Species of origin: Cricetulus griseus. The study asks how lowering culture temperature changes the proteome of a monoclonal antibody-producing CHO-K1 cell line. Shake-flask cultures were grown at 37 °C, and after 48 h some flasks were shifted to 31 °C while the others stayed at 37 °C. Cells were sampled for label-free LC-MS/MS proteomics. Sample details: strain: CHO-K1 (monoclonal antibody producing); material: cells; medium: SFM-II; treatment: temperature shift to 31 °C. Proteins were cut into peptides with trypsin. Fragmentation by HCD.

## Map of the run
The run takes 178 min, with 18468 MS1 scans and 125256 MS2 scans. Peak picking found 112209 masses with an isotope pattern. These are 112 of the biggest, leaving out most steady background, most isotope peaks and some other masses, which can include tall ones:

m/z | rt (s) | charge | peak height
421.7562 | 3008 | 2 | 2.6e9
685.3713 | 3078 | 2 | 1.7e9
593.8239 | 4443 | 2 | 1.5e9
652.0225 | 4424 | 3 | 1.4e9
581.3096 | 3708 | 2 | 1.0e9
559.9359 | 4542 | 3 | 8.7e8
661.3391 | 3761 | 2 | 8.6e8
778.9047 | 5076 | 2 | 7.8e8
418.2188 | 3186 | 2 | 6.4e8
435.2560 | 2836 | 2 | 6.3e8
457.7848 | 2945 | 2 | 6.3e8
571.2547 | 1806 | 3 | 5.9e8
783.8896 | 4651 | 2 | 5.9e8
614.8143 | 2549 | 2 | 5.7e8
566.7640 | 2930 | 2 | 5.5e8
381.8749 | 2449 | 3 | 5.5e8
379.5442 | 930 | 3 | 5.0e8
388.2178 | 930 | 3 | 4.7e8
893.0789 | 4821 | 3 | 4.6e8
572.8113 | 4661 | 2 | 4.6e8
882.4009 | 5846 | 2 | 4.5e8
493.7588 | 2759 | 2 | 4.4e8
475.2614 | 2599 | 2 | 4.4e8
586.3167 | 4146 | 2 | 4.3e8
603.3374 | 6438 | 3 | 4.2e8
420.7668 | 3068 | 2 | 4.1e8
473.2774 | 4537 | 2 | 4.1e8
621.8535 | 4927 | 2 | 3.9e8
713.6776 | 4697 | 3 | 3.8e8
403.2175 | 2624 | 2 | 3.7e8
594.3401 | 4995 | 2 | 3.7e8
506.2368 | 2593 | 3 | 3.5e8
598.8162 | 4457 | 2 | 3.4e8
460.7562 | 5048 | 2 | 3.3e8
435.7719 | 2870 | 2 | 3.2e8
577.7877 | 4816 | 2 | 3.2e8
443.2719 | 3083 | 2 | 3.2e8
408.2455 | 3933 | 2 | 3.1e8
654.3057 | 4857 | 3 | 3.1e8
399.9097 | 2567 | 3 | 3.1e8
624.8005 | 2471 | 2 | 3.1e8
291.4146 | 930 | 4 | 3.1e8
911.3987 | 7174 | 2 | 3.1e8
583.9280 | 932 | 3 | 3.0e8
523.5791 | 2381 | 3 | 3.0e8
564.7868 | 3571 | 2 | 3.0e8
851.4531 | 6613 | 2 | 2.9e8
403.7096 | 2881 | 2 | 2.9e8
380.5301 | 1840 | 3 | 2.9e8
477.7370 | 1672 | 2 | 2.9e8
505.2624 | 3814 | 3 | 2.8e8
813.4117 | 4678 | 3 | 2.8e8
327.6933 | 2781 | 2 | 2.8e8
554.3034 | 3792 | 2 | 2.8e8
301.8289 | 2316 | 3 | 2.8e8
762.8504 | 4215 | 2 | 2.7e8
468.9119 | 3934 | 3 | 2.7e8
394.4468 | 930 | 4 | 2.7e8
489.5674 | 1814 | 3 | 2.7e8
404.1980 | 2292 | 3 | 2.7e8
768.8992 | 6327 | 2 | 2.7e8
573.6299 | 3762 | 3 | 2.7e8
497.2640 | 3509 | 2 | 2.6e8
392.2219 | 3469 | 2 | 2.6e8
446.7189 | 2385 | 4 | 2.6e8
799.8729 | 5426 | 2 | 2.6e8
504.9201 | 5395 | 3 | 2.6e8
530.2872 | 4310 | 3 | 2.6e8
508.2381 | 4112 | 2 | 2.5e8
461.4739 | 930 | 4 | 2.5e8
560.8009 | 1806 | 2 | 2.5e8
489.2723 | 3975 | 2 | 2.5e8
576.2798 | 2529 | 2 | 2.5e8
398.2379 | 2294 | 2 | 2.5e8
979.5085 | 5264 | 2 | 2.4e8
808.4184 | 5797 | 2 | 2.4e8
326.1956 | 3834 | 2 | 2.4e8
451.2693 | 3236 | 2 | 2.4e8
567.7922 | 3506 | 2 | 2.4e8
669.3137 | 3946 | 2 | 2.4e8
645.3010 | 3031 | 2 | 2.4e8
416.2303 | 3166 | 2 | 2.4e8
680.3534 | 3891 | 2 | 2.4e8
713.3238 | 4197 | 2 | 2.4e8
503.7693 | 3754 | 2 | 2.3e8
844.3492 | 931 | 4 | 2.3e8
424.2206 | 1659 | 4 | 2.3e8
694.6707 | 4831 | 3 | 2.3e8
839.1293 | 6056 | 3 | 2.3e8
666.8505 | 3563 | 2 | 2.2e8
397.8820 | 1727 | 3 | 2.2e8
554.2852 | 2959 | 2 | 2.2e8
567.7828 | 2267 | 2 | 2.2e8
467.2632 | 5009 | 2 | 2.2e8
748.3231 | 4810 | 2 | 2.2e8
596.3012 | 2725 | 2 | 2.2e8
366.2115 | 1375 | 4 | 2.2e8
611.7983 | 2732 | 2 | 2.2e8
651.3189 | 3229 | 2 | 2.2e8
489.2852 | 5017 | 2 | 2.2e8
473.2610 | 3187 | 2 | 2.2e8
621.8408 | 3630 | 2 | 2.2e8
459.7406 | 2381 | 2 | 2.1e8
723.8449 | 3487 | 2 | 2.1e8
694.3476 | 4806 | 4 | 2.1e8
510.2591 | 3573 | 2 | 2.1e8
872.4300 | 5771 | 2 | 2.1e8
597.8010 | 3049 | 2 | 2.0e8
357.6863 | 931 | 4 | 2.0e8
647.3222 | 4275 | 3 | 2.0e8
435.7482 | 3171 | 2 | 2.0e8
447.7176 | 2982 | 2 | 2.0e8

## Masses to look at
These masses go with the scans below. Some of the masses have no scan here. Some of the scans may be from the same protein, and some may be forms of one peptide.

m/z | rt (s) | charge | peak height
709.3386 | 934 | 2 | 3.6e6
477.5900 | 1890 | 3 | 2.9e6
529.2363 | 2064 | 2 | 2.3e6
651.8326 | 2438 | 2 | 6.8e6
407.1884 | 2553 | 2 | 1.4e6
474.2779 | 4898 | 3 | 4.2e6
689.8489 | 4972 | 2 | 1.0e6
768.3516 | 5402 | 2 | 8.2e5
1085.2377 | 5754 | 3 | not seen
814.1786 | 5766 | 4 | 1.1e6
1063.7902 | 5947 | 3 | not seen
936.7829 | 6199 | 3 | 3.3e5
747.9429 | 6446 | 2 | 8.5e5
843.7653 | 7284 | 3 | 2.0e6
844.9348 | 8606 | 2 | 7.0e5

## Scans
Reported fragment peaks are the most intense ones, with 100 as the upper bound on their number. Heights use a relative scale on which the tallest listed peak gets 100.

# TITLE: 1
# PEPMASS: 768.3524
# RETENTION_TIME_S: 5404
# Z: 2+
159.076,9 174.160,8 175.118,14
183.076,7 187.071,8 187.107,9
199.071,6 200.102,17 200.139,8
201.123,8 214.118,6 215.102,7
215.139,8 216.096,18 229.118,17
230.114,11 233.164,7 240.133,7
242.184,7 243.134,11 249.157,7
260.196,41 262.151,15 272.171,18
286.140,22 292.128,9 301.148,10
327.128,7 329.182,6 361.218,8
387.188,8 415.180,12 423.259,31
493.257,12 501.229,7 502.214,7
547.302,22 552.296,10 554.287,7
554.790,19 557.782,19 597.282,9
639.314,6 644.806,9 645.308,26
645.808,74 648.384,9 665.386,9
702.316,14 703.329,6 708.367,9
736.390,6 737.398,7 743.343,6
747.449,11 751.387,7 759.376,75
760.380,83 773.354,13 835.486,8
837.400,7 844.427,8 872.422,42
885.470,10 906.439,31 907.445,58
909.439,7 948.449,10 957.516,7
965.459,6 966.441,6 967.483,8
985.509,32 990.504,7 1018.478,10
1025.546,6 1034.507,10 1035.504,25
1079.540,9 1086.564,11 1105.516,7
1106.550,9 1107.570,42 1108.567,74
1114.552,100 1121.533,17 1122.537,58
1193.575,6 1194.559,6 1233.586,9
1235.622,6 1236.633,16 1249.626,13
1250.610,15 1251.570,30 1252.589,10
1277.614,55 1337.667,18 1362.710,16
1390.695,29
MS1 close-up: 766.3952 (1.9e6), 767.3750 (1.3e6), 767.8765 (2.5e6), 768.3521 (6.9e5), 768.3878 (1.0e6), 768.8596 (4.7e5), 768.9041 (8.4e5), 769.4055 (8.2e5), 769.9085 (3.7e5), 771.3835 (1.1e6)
Hits:
* ADVESQFPDWVSR (0.90)
Source protein: Protein unc-84-like B (Sun2, G3I2J5)
Fragment assignments:
- a2+, 159.076
- y1+, 175.118
- b2+, 187.071
- y2+, 262.151
- b3+, 286.140
- y3+, 361.218
- a4+, 387.188
- b4+, 415.180
- b5+, 502.214
- y4+, 547.302
- y5-NH3+, 645.308
- y6+, 759.376
- y7+, 906.439
- y8+, 1034.507
- y9+, 1121.533

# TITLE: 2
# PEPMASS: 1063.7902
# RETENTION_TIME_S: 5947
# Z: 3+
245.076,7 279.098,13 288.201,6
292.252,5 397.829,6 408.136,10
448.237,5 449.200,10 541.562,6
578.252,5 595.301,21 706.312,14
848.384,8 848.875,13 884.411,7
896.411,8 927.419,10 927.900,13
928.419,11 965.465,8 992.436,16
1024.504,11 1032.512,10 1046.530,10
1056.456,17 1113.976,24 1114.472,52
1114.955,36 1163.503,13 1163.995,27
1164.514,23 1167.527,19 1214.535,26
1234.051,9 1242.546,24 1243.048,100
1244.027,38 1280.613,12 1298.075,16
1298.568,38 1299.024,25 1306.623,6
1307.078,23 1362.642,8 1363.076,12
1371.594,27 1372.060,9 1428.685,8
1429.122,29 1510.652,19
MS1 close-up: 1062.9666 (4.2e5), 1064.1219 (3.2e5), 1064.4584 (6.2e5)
Hits:
* AVYDEQGTVDEESAGLDQDRDWDAYWR (0.90)
Source protein: DnaJ homolog subfamily C member 9 (Dnajc9, A0A8C2LBF6)
Fragment assignments:
- b4+, 449.200
- b5+, 578.252
- y4+, 595.301
- b6+, 706.312
- y13++, 848.384
- y6+, 896.411
- y15++, 927.419
- y17++, 1056.456
- y18++, 1113.976
- y18++ M+1, 1114.472
- y19++, 1163.503
- y19++ M+1, 1163.995
- y8+, 1167.527
- y21-NH3++, 1234.051
- y21++, 1242.546
- y22-NH3++, 1298.075
- y22-NH3++ M+1, 1298.568

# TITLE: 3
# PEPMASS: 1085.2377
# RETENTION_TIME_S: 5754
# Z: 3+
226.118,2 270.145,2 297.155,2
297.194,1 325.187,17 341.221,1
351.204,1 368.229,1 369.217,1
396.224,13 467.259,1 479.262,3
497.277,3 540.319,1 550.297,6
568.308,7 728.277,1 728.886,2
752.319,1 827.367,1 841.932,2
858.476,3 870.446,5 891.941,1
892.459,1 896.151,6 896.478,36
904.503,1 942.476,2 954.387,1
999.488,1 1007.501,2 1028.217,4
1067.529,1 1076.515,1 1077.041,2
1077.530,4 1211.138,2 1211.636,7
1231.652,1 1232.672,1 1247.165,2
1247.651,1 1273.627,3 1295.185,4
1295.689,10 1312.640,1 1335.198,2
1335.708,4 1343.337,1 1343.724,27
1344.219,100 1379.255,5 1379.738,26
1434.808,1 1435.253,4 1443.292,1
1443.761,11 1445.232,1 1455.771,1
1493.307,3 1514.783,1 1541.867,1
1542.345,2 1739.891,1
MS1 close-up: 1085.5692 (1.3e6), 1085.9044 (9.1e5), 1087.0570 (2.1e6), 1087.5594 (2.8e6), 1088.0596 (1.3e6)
Hits:
* TAPVQAPPAPVLVTETPEPAMPSGVYRPPGAR (0.90)
Source protein: Protein CDV3 homolog isoform X5 (Cdv3, A0A9J7G167)
Fragment assignments:
- b3+, 270.145
- a4+, 341.221
- b4-H2O+, 351.204
- b4+, 369.217
- b5-H2O+, 479.262
- b5+, 497.277
- a6+, 540.319
- b6-H2O+, 550.297
- b6+, 568.308
- y17++, 891.941
- y23++, 1211.138
- y25++, 1295.185
- y25++ M+1, 1295.689
- y26-NH3++, 1335.198
- y26-NH3++ M+1, 1335.708
- y26++, 1343.724
- y27++, 1379.255
- y14+, 1455.771

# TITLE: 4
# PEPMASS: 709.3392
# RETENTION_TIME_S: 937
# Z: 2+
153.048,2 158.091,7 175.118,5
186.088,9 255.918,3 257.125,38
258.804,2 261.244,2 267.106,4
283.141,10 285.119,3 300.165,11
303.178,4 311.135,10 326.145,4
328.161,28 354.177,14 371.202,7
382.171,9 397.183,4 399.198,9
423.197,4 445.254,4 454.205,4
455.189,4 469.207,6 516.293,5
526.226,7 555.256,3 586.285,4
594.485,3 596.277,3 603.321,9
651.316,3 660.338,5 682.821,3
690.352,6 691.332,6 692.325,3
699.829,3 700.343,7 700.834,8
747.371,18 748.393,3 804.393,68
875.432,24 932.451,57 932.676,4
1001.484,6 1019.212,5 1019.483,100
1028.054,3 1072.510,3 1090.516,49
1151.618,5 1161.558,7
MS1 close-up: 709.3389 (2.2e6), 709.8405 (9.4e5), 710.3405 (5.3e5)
Hits:
* AANAASGAGGSSAAAGAR (0.99)
Source protein: Protein CDV3 homolog isoform X5 (Cdv3, A0A9J7G167)
Fragment assignments:
- y1-NH3+, 158.091
- y1+, 175.118
- internal AN, 186.088
- b3+, 257.125
- a4+, 300.165
- y3+, 303.178
- b4-NH3+, 311.135
- b4+, 328.161
- a5+, 371.202
- b5-NH3+, 382.171
- b5+, 399.198
- y5+, 445.254
- b6-NH3+, 469.207
- y6+, 516.293
- b7-NH3+, 526.226
- y7-NH3+, 586.285
- b8-H2O+, 596.277
- y7+, 603.321
- y8+, 690.352
- precursor-H2O++, 700.343
- precursor-NH3++, 700.834
- y9+, 747.371
- y10+, 804.393
- y11+, 875.432
- y12+, 932.451
- y13-H2O+, 1001.484
- y13+, 1019.483
- y14-H2O+, 1072.510
- y14+, 1090.516
- y15+, 1161.558

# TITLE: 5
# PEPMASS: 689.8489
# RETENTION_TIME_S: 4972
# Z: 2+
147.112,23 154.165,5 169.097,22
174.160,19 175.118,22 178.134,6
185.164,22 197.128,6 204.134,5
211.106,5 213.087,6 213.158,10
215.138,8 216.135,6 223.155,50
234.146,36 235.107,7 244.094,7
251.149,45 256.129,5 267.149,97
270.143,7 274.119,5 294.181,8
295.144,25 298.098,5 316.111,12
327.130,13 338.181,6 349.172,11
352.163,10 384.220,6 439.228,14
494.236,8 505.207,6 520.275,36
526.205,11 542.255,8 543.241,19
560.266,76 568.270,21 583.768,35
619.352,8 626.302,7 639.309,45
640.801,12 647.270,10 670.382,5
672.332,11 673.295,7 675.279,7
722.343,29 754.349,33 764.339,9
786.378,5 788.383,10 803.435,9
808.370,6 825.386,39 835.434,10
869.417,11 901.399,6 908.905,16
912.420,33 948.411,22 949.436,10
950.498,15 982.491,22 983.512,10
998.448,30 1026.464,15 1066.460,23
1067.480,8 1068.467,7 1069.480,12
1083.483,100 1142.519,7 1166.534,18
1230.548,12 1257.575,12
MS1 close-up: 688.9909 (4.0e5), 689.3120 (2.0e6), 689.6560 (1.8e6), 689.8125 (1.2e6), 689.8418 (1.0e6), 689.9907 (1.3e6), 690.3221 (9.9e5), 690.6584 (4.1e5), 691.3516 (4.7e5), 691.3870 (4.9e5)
Hits:
* LVPASFEDPEFK (0.90)
Source protein: Arginyl-tRNA--protein transferase 1 (Ate1, A0A8C2MA08)
Fragment assignments:
- y1+, 147.112
- a2+, 185.164
- b2+, 213.158
- y2+, 294.181
- y4+, 520.275
- y10++, 583.768
- y6+, 764.339
- y8+, 998.448
- y9+, 1069.480
- y10+, 1166.534
Probable second peptide in the scan: FFGNSWAETYR/2 at m/z 689.31, with y1+ 175.118, b2+ 295.144, y2+ 338.181, b3+ 352.163, y3+ 439.228, y4+ 568.270, y5+ 639.309, y6+ 825.386, y7+ 912.420, y8+ 1026.464, y9+ 1083.483, y10+ 1230.548

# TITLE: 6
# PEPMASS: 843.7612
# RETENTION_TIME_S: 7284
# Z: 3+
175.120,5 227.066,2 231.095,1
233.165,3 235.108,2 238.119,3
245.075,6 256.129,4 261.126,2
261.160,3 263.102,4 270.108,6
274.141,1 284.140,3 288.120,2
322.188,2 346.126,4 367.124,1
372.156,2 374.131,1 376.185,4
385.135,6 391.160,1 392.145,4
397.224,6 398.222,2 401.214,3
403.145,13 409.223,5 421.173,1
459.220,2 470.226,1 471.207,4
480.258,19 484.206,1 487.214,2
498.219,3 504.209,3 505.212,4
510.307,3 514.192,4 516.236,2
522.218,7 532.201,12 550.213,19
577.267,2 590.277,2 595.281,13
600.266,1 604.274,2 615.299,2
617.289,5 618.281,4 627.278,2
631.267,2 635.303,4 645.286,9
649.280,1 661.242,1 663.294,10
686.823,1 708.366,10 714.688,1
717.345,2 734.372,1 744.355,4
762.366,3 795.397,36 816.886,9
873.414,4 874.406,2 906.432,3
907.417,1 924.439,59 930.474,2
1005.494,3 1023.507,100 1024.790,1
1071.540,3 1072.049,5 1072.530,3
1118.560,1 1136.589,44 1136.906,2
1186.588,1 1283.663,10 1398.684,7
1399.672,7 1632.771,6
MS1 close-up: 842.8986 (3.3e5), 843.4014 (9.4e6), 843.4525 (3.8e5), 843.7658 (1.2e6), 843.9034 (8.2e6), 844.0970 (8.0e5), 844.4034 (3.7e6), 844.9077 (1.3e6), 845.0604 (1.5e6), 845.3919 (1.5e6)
Hits:
* VSSLPWLLPYWNDVEEAKPER selected as M+1 (0.80)
Source protein: Isoamyl acetate-hydrolyzing esterase 1 homolog (I79_023269, G3IHH9), if the peptide is right
Fragment assignments:
- y1+, 175.120
- b3-H2O+, 256.129
- b3+, 274.141
- y3+, 401.214
- y11++, 686.823
- y13++, 816.886
- y17++, 1071.540
- y17++ M+1, 1072.049
- y9+, 1072.530
- y10+, 1186.588
- y13+, 1632.771

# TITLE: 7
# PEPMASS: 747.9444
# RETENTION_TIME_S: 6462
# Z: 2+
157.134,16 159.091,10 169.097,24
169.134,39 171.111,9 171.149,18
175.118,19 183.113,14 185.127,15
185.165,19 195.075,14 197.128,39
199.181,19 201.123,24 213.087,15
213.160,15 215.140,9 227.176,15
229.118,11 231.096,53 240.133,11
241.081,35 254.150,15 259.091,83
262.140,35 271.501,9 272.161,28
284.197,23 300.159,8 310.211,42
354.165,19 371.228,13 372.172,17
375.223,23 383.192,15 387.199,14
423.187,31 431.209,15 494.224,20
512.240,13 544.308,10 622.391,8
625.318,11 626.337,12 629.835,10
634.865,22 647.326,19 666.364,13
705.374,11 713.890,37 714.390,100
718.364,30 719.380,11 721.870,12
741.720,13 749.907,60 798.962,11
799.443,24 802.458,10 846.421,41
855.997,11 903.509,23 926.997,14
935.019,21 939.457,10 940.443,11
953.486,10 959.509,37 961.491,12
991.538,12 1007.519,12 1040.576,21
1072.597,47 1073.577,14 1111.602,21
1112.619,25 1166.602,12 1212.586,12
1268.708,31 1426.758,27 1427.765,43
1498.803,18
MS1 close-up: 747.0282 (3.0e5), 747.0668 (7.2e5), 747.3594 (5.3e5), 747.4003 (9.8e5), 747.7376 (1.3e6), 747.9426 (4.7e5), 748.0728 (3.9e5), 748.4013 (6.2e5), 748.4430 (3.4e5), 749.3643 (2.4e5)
Hits:
* LLPVLIQAAQLC(cam)R (0.99)
Source protein: Signal recognition particle subunit SRP72 (Srp72, A0A061IR05)
Fragment assignments:
- y1+, 175.118
- a2+, 199.181
- b2+, 227.176
- y3-NH3+, 431.209
- y11-NH3++, 626.337
- y11++, 634.865
- y5+, 647.326
- y6+, 718.364
- y7+, 846.421
- y8+, 959.509
- y9+, 1072.597
- y11+, 1268.708
Probable second peptide in the scan: EELSALVAPAFAHTSQVLIDK/3 at m/z 747.07, with b2+ 259.091, y2+ 262.140, b3+ 372.172, y3+ 375.223, y8+ 903.509, y9+ 1040.576, y10+ 1111.602, y13+ 1426.758

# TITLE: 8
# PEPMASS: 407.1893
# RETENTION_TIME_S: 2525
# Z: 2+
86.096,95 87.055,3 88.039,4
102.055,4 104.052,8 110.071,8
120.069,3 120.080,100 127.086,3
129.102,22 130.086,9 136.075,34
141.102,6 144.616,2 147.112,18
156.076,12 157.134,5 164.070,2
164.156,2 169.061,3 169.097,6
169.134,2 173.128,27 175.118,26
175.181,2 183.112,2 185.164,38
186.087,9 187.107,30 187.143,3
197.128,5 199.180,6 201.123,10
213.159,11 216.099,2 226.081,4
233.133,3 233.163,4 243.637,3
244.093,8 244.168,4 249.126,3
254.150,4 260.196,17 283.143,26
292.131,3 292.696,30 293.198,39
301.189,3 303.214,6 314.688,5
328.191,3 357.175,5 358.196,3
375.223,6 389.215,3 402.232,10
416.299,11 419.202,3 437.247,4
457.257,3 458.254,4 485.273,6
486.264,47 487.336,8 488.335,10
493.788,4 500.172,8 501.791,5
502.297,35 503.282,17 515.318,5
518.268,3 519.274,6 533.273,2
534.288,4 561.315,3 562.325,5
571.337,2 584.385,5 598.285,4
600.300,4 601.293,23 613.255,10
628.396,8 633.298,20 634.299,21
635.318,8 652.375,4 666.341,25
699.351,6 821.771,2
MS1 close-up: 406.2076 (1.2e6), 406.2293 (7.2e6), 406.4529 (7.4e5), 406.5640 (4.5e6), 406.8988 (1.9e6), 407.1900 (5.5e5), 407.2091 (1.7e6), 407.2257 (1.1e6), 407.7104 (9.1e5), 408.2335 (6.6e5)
Hits:
* SLLGDGDH (0.95)
Source protein: Isoamyl acetate-hydrolyzing esterase 1 homolog (I79_023269, G3IHH9)
Fragment assignments:
- Imm-L/I, 86.096
- Imm-D, 88.039
- Imm-H, 110.071
- y1+, 156.076
- a2+, 173.128
- b2-H2O+, 183.112
- b2+, 201.123
- y5+, 500.172
- y6+, 613.255
Probable second peptide in the scan: DVFRDPALKR/3 at m/z 406.23, with y1+ 175.118, y2+ 303.214, y3+ 416.299, y4+ 487.336, b4+ 518.268, y5+ 584.385, b5+ 633.298

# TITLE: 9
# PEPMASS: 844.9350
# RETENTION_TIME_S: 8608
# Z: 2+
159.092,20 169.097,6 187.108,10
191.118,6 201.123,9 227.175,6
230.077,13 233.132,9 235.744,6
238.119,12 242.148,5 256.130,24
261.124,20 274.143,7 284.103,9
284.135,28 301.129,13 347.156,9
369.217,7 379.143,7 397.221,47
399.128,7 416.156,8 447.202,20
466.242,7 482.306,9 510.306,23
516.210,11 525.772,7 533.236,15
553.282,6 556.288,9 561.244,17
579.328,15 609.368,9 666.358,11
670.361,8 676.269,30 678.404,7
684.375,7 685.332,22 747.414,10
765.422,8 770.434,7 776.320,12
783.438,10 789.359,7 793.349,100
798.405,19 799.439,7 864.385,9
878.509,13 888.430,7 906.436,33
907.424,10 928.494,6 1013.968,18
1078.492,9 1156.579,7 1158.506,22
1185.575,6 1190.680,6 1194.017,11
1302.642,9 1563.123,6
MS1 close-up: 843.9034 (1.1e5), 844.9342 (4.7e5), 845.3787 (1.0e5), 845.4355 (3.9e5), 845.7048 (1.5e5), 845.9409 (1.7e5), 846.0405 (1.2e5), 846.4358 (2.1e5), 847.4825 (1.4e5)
Hits:
* VSSLPWLLPYWNDV (0.99)
Source protein: Isoamyl acetate-hydrolyzing esterase 1 homolog (I79_023269, G3IHH9)
Fragment assignments:
- Imm-W, 159.092
- b2-H2O+, 169.097
- b2+, 187.108
- b3-H2O+, 256.130
- b3+, 274.143
- y3+, 347.156
- b4-H2O+, 369.217
- internal LPW, 397.221
- internal WND, 416.156
- internal PYW, 447.202
- internal LPWL, 510.306
- y4-NH3+, 516.210
- y4+, 533.236
- internal PYWN, 561.244
- b6+, 670.361
- internal PYWND, 676.269
- b7-H2O+, 765.422
- y6-NH3+, 776.320
- b7+, 783.438
- y6+, 793.349
- b8-H2O+, 878.509
- y7-H2O+, 888.430
- y7+, 906.436
- y10+, 1302.642

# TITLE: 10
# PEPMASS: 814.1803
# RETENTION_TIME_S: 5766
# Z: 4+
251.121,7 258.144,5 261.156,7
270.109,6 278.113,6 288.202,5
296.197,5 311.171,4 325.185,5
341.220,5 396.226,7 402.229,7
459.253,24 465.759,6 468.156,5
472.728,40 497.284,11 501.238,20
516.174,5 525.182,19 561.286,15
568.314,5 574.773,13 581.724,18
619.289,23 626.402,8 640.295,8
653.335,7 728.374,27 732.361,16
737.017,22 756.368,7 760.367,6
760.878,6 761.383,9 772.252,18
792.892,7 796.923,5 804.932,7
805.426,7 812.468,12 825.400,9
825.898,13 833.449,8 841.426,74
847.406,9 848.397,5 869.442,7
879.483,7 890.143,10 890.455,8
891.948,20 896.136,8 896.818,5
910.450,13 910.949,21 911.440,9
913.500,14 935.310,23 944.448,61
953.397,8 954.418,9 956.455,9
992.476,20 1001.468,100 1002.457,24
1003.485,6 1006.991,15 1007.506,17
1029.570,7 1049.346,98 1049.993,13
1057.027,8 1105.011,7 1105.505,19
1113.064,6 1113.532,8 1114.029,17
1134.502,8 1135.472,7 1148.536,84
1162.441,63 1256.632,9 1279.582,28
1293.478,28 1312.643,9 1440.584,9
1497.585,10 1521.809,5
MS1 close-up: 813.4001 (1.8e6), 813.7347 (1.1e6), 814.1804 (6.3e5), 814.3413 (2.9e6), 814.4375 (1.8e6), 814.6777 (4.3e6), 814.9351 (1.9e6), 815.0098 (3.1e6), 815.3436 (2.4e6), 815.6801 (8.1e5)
Hits:
* TAPVQAPPAPVLVTETPEPAMPSGVYRPPGAR (0.90)
Source protein: Protein CDV3 homolog isoform X5 (Cdv3, A0A9J7G167)
Fragment assignments:
- y5+, 497.284
- y16+++, 561.286
- b6+, 568.314
- y14++, 728.374
- y15++, 792.892
- b9+, 833.449
- y16++, 841.426
- y17++, 891.948
- y26+++, 896.136
- y19++, 1006.991
- b11+, 1029.570
- y21++, 1113.064
Probable second peptide in the scan: DMHGDSEYNIMFGPDIC(cam)GPGTK/3 at m/z 814.34, with y5+ 459.253, y6+ 619.289, b7+ 772.252, y9+ 944.448, y10+ 1001.468, y11+ 1148.536, b10+ 1162.441, y12+ 1279.582, b11+ 1293.478

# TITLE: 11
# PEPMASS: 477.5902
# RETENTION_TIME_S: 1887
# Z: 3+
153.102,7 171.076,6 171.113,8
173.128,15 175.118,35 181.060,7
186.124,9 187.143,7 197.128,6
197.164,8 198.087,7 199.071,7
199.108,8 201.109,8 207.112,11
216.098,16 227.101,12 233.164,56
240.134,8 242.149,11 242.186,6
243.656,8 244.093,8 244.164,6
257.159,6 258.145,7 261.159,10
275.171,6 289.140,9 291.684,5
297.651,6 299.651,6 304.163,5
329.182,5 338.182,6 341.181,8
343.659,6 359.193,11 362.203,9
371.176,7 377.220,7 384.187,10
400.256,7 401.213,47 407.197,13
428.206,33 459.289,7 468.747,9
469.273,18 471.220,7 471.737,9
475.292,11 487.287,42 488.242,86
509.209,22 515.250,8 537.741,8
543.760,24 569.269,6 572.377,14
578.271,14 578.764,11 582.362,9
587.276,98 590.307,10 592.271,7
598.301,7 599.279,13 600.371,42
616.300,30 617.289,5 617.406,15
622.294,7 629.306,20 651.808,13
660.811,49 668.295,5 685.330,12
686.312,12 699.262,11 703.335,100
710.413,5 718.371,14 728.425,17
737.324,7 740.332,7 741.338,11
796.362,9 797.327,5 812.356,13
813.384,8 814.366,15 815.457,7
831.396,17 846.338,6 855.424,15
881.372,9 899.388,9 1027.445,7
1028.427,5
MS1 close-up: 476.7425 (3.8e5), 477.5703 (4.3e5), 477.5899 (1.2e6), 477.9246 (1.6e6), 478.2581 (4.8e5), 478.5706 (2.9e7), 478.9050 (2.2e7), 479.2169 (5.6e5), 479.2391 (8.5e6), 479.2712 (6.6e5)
Hits:
* KISASLQSQSPER (0.99)
Source protein: Signal recognition particle subunit SRP72 (Srp72, A0A061IR05)
Fragment assignments:
- y1+, 175.118
- internal QS-H2O, 198.087
- internal PE-CO, 199.108
- y3++, 201.109
- internal QS, 216.098
- internal PE, 227.101
- internal LQ, 242.149
- b2+, 242.186
- b6-H2O++, 291.684
- y5-H2O++, 299.651
- y2+, 304.163
- internal SLQ, 329.182
- y6-NH3++, 343.659
- internal ISAS, 359.193
- y3-NH3+, 384.187
- b4+, 400.256
- y3+, 401.213
- y7-H2O++, 407.197
- a5+, 459.289
- b5-H2O+, 469.273
- y4-NH3+, 471.220
- b5+, 487.287
- y4+, 488.242
- a6+, 572.377
- b6-H2O+, 582.362
- y5-H2O+, 598.301
- y5-NH3+, 599.279
- b6+, 600.371
- y5+, 616.300
- y6-H2O+, 685.330
- y6-NH3+, 686.312
- y6+, 703.335
- b7-H2O+, 710.413
- b7+, 728.425
- y7-H2O+, 813.384
- y7-NH3+, 814.366
- b8+, 815.457
- y7+, 831.396

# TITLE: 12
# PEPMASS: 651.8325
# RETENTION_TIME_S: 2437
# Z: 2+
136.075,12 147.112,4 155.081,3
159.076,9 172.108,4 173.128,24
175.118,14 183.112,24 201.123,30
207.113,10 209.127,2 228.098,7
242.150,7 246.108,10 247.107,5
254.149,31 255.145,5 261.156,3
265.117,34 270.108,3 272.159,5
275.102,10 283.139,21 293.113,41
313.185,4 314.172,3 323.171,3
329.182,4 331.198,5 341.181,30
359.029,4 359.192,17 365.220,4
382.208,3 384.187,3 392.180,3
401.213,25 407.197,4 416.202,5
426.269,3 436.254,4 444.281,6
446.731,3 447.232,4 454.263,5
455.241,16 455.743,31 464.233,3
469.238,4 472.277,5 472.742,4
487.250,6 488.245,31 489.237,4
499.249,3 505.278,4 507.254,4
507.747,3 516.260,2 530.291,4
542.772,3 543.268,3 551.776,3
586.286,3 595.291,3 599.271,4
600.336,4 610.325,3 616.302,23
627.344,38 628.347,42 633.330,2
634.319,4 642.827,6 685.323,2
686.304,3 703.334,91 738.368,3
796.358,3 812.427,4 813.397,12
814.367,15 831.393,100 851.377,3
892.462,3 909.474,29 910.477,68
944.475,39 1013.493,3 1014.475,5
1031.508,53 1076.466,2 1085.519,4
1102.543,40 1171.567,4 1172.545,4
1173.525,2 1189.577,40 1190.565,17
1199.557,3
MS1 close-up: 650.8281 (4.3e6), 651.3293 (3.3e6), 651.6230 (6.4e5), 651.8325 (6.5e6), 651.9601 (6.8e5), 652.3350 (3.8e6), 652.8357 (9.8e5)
Relative to scan 11, this peptide measures about 128.10 Da lighter. The peaks in common include that scan's y1+, y3+, y4+, y5+, y6+ and y7+. Shifted by that mass: that scan's b4+ to 272.159 (b3+ here), b5+ to 359.192 (b4+ here), b6+ to 472.277 (b5+ here), b7+ to 600.336 (b6+ here).
Hits:
* ISASLQSQSPER (0.99)
Source protein: Signal recognition particle subunit SRP72 (Srp72, A0A061IR05)
Fragment assignments:
- internal SA, 159.076
- a2+, 173.128
- y1+, 175.118
- b2-H2O+, 183.112
- b2+, 201.123
- internal SAS-H2O, 228.098
- internal LQ, 242.150
- internal SAS, 246.108
- b3-H2O+, 254.149
- b3+, 272.159
- internal SLQ, 329.182
- a4+, 331.198
- b4-H2O+, 341.181
- b4+, 359.192
- y3-NH3+, 384.187
- y3+, 401.213
- y7-H2O++, 407.197
- y7++, 416.202
- a5+, 444.281
- b5-H2O+, 454.263
- y8-NH3++, 464.233
- b5+, 472.277
- y8++, 472.742
- y4+, 488.245
- y9-H2O++, 507.254
- y9-NH3++, 507.747
- y9++, 516.260
- y10-H2O++, 542.772
- y10-NH3++, 543.268
- y10++, 551.776
- y11-H2O++, 586.286
- y11++, 595.291
- y5-NH3+, 599.271
- b6+, 600.336
- y5+, 616.302
- precursor-H2O++, 642.827
- y6-H2O+, 685.323
- y6-NH3+, 686.304
- y6+, 703.334
- y7-NH3+, 814.367
- y7+, 831.393
- y8+, 944.475
- y9-H2O+, 1013.493
- y9-NH3+, 1014.475
- y9+, 1031.508
- y10-NH3+, 1085.519
- y10+, 1102.543
- y11-H2O+, 1171.567
- y11-NH3+, 1172.545
- y11+, 1189.577
Probable second peptide in the scan: EYVPGQPPASQK/2 at m/z 650.83, with y1+ 147.112, b2+ 293.113, b3+ 392.180, y5+ 530.291, y6+ 627.344, y8+ 812.427, y9+ 909.474

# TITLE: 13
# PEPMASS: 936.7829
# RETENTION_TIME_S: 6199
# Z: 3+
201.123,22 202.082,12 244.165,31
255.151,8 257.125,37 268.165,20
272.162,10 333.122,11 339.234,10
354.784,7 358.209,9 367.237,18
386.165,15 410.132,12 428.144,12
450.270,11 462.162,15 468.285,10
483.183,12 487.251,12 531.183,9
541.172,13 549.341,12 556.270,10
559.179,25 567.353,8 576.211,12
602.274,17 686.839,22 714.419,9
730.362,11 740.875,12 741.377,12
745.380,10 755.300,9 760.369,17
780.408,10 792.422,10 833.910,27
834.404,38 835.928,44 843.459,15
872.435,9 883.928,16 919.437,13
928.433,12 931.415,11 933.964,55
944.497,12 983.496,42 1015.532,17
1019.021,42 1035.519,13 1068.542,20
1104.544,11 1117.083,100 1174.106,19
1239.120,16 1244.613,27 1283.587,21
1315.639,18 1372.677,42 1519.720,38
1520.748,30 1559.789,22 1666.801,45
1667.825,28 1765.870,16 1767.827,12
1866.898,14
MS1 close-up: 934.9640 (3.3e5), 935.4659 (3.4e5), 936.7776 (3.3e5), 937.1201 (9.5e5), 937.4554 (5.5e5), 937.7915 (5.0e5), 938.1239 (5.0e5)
Hits:
* GSGMENPVAVTVFFGANDATLKDENPK (0.99)
Source protein: Isoamyl acetate-hydrolyzing esterase 1 homolog (I79_023269, G3IHH9)
Fragment assignments:
- internal VT, 201.123
- b3+, 202.082
- y2+, 244.165
- internal PVA, 268.165
- internal AVT, 272.162
- b4+, 333.122
- y3+, 358.209
- b5+, 462.162
- internal PVAVT, 468.285
- y4+, 487.251
- b6-NH3+, 559.179
- internal PVAVTV, 567.353
- b6+, 576.211
- y5+, 602.274
- y13++, 686.839
- y6+, 730.362
- b8-NH3+, 755.300
- y14++, 760.369
- y15++, 833.910
- y7+, 843.459
- y17++, 933.964
- y8+, 944.497
- y18++, 983.496
- y9+, 1015.532
- y19++, 1019.021
- y20++, 1068.542
- y21++, 1117.083
- y22++, 1174.106
- y11+, 1244.613
- y12+, 1315.639
- y13+, 1372.677
- y14+, 1519.720
- y15+, 1666.801
- y16+, 1765.870
- y17+, 1866.898

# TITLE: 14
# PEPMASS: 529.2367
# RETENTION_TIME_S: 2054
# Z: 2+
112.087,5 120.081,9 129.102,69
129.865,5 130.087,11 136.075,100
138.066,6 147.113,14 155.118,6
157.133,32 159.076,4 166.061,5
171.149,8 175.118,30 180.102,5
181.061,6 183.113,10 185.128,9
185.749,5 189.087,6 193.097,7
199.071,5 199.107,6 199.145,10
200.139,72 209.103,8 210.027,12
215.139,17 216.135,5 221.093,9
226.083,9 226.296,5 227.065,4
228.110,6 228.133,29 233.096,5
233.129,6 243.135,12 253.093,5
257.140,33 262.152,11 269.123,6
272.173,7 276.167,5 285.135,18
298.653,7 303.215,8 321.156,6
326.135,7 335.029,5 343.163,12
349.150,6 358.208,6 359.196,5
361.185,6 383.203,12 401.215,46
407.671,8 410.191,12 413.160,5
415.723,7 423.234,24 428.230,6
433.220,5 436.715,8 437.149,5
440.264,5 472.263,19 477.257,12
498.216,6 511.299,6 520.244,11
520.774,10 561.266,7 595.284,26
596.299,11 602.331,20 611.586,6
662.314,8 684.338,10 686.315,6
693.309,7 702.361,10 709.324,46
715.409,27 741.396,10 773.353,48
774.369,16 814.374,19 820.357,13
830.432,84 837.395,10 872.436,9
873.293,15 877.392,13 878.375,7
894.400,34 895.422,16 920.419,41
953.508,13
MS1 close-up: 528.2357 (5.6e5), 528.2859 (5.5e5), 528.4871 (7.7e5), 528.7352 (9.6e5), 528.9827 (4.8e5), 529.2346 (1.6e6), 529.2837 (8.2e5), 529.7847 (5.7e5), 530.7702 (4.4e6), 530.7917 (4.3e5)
Hits:
* YGQNGDFTR (0.99)
Source protein: Signal recognition particle subunit SRP72 (Srp72, A0A061IR05)
Fragment assignments:
- Imm-R-NH3, 112.087
- Imm-F, 120.081
- Imm-Y, 136.075
- y1+, 175.118
- a2+, 193.097
- b2+, 221.093
- y2+, 276.167
- a3+, 321.156
- b3+, 349.150
- y7-H2O++, 410.191
- y3+, 423.234
- y4-H2O+, 520.244
- y5+, 595.284
- y6+, 709.324
- y7-NH3+, 820.357
- y8+, 894.400

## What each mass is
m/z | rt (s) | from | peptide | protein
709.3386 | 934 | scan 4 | AANAASGAGGSSAAAGAR | Cdv3
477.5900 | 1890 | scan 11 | KISASLQSQSPER | Srp72
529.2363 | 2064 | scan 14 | YGQNGDFTR | Srp72
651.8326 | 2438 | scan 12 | ISASLQSQSPER | Srp72
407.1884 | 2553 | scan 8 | SLLGDGDH | Isoamyl acetate-hydrolyzing esterase 1 homolog (G3IHH9)
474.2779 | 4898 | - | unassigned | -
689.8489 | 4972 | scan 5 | LVPASFEDPEFK | Ate1
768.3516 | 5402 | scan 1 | ADVESQFPDWVSR | Sun2
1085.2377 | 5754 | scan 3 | TAPVQAPPAPVLVTETPEPAMPSGVYRPPGAR | Cdv3
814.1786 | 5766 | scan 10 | TAPVQAPPAPVLVTETPEPAMPSGVYRPPGAR | Cdv3
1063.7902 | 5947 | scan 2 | AVYDEQGTVDEESAGLDQDRDWDAYWR | Dnajc9
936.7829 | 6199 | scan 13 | GSGMENPVAVTVFFGANDATLKDENPK | Isoamyl acetate-hydrolyzing esterase 1 homolog (G3IHH9)
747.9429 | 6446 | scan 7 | LLPVLIQAAQLC(cam)R | Srp72
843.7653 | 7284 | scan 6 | VSSLPWLLPYWNDVEEAKPER selected as M+1 (uncertain) | Isoamyl acetate-hydrolyzing esterase 1 homolog (G3IHH9), if the peptide is right
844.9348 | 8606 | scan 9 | VSSLPWLLPYWNDV | Isoamyl acetate-hydrolyzing esterase 1 homolog (G3IHH9)

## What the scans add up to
- Scans 3, 4 and 10: 2 peptides of Protein CDV3 homolog isoform X5 (Cdv3, A0A9J7G167). These scans cover residues 28-45 and 167-198 of its 282 residues.
- Scans 7, 11, 12 and 14: 4 peptides of Signal recognition particle subunit SRP72 (Srp72, A0A061IR05). These scans cover residues 21-29 and 325-350 of its 671 residues.
- Scans 8, 9 and 13: 3 peptides of Isoamyl acetate-hydrolyzing esterase 1 homolog (I79_023269, G3IHH9). These scans cover residues 104-130, 252-265 and 273-280 of its 280 residues. Scan 6 may belong here too.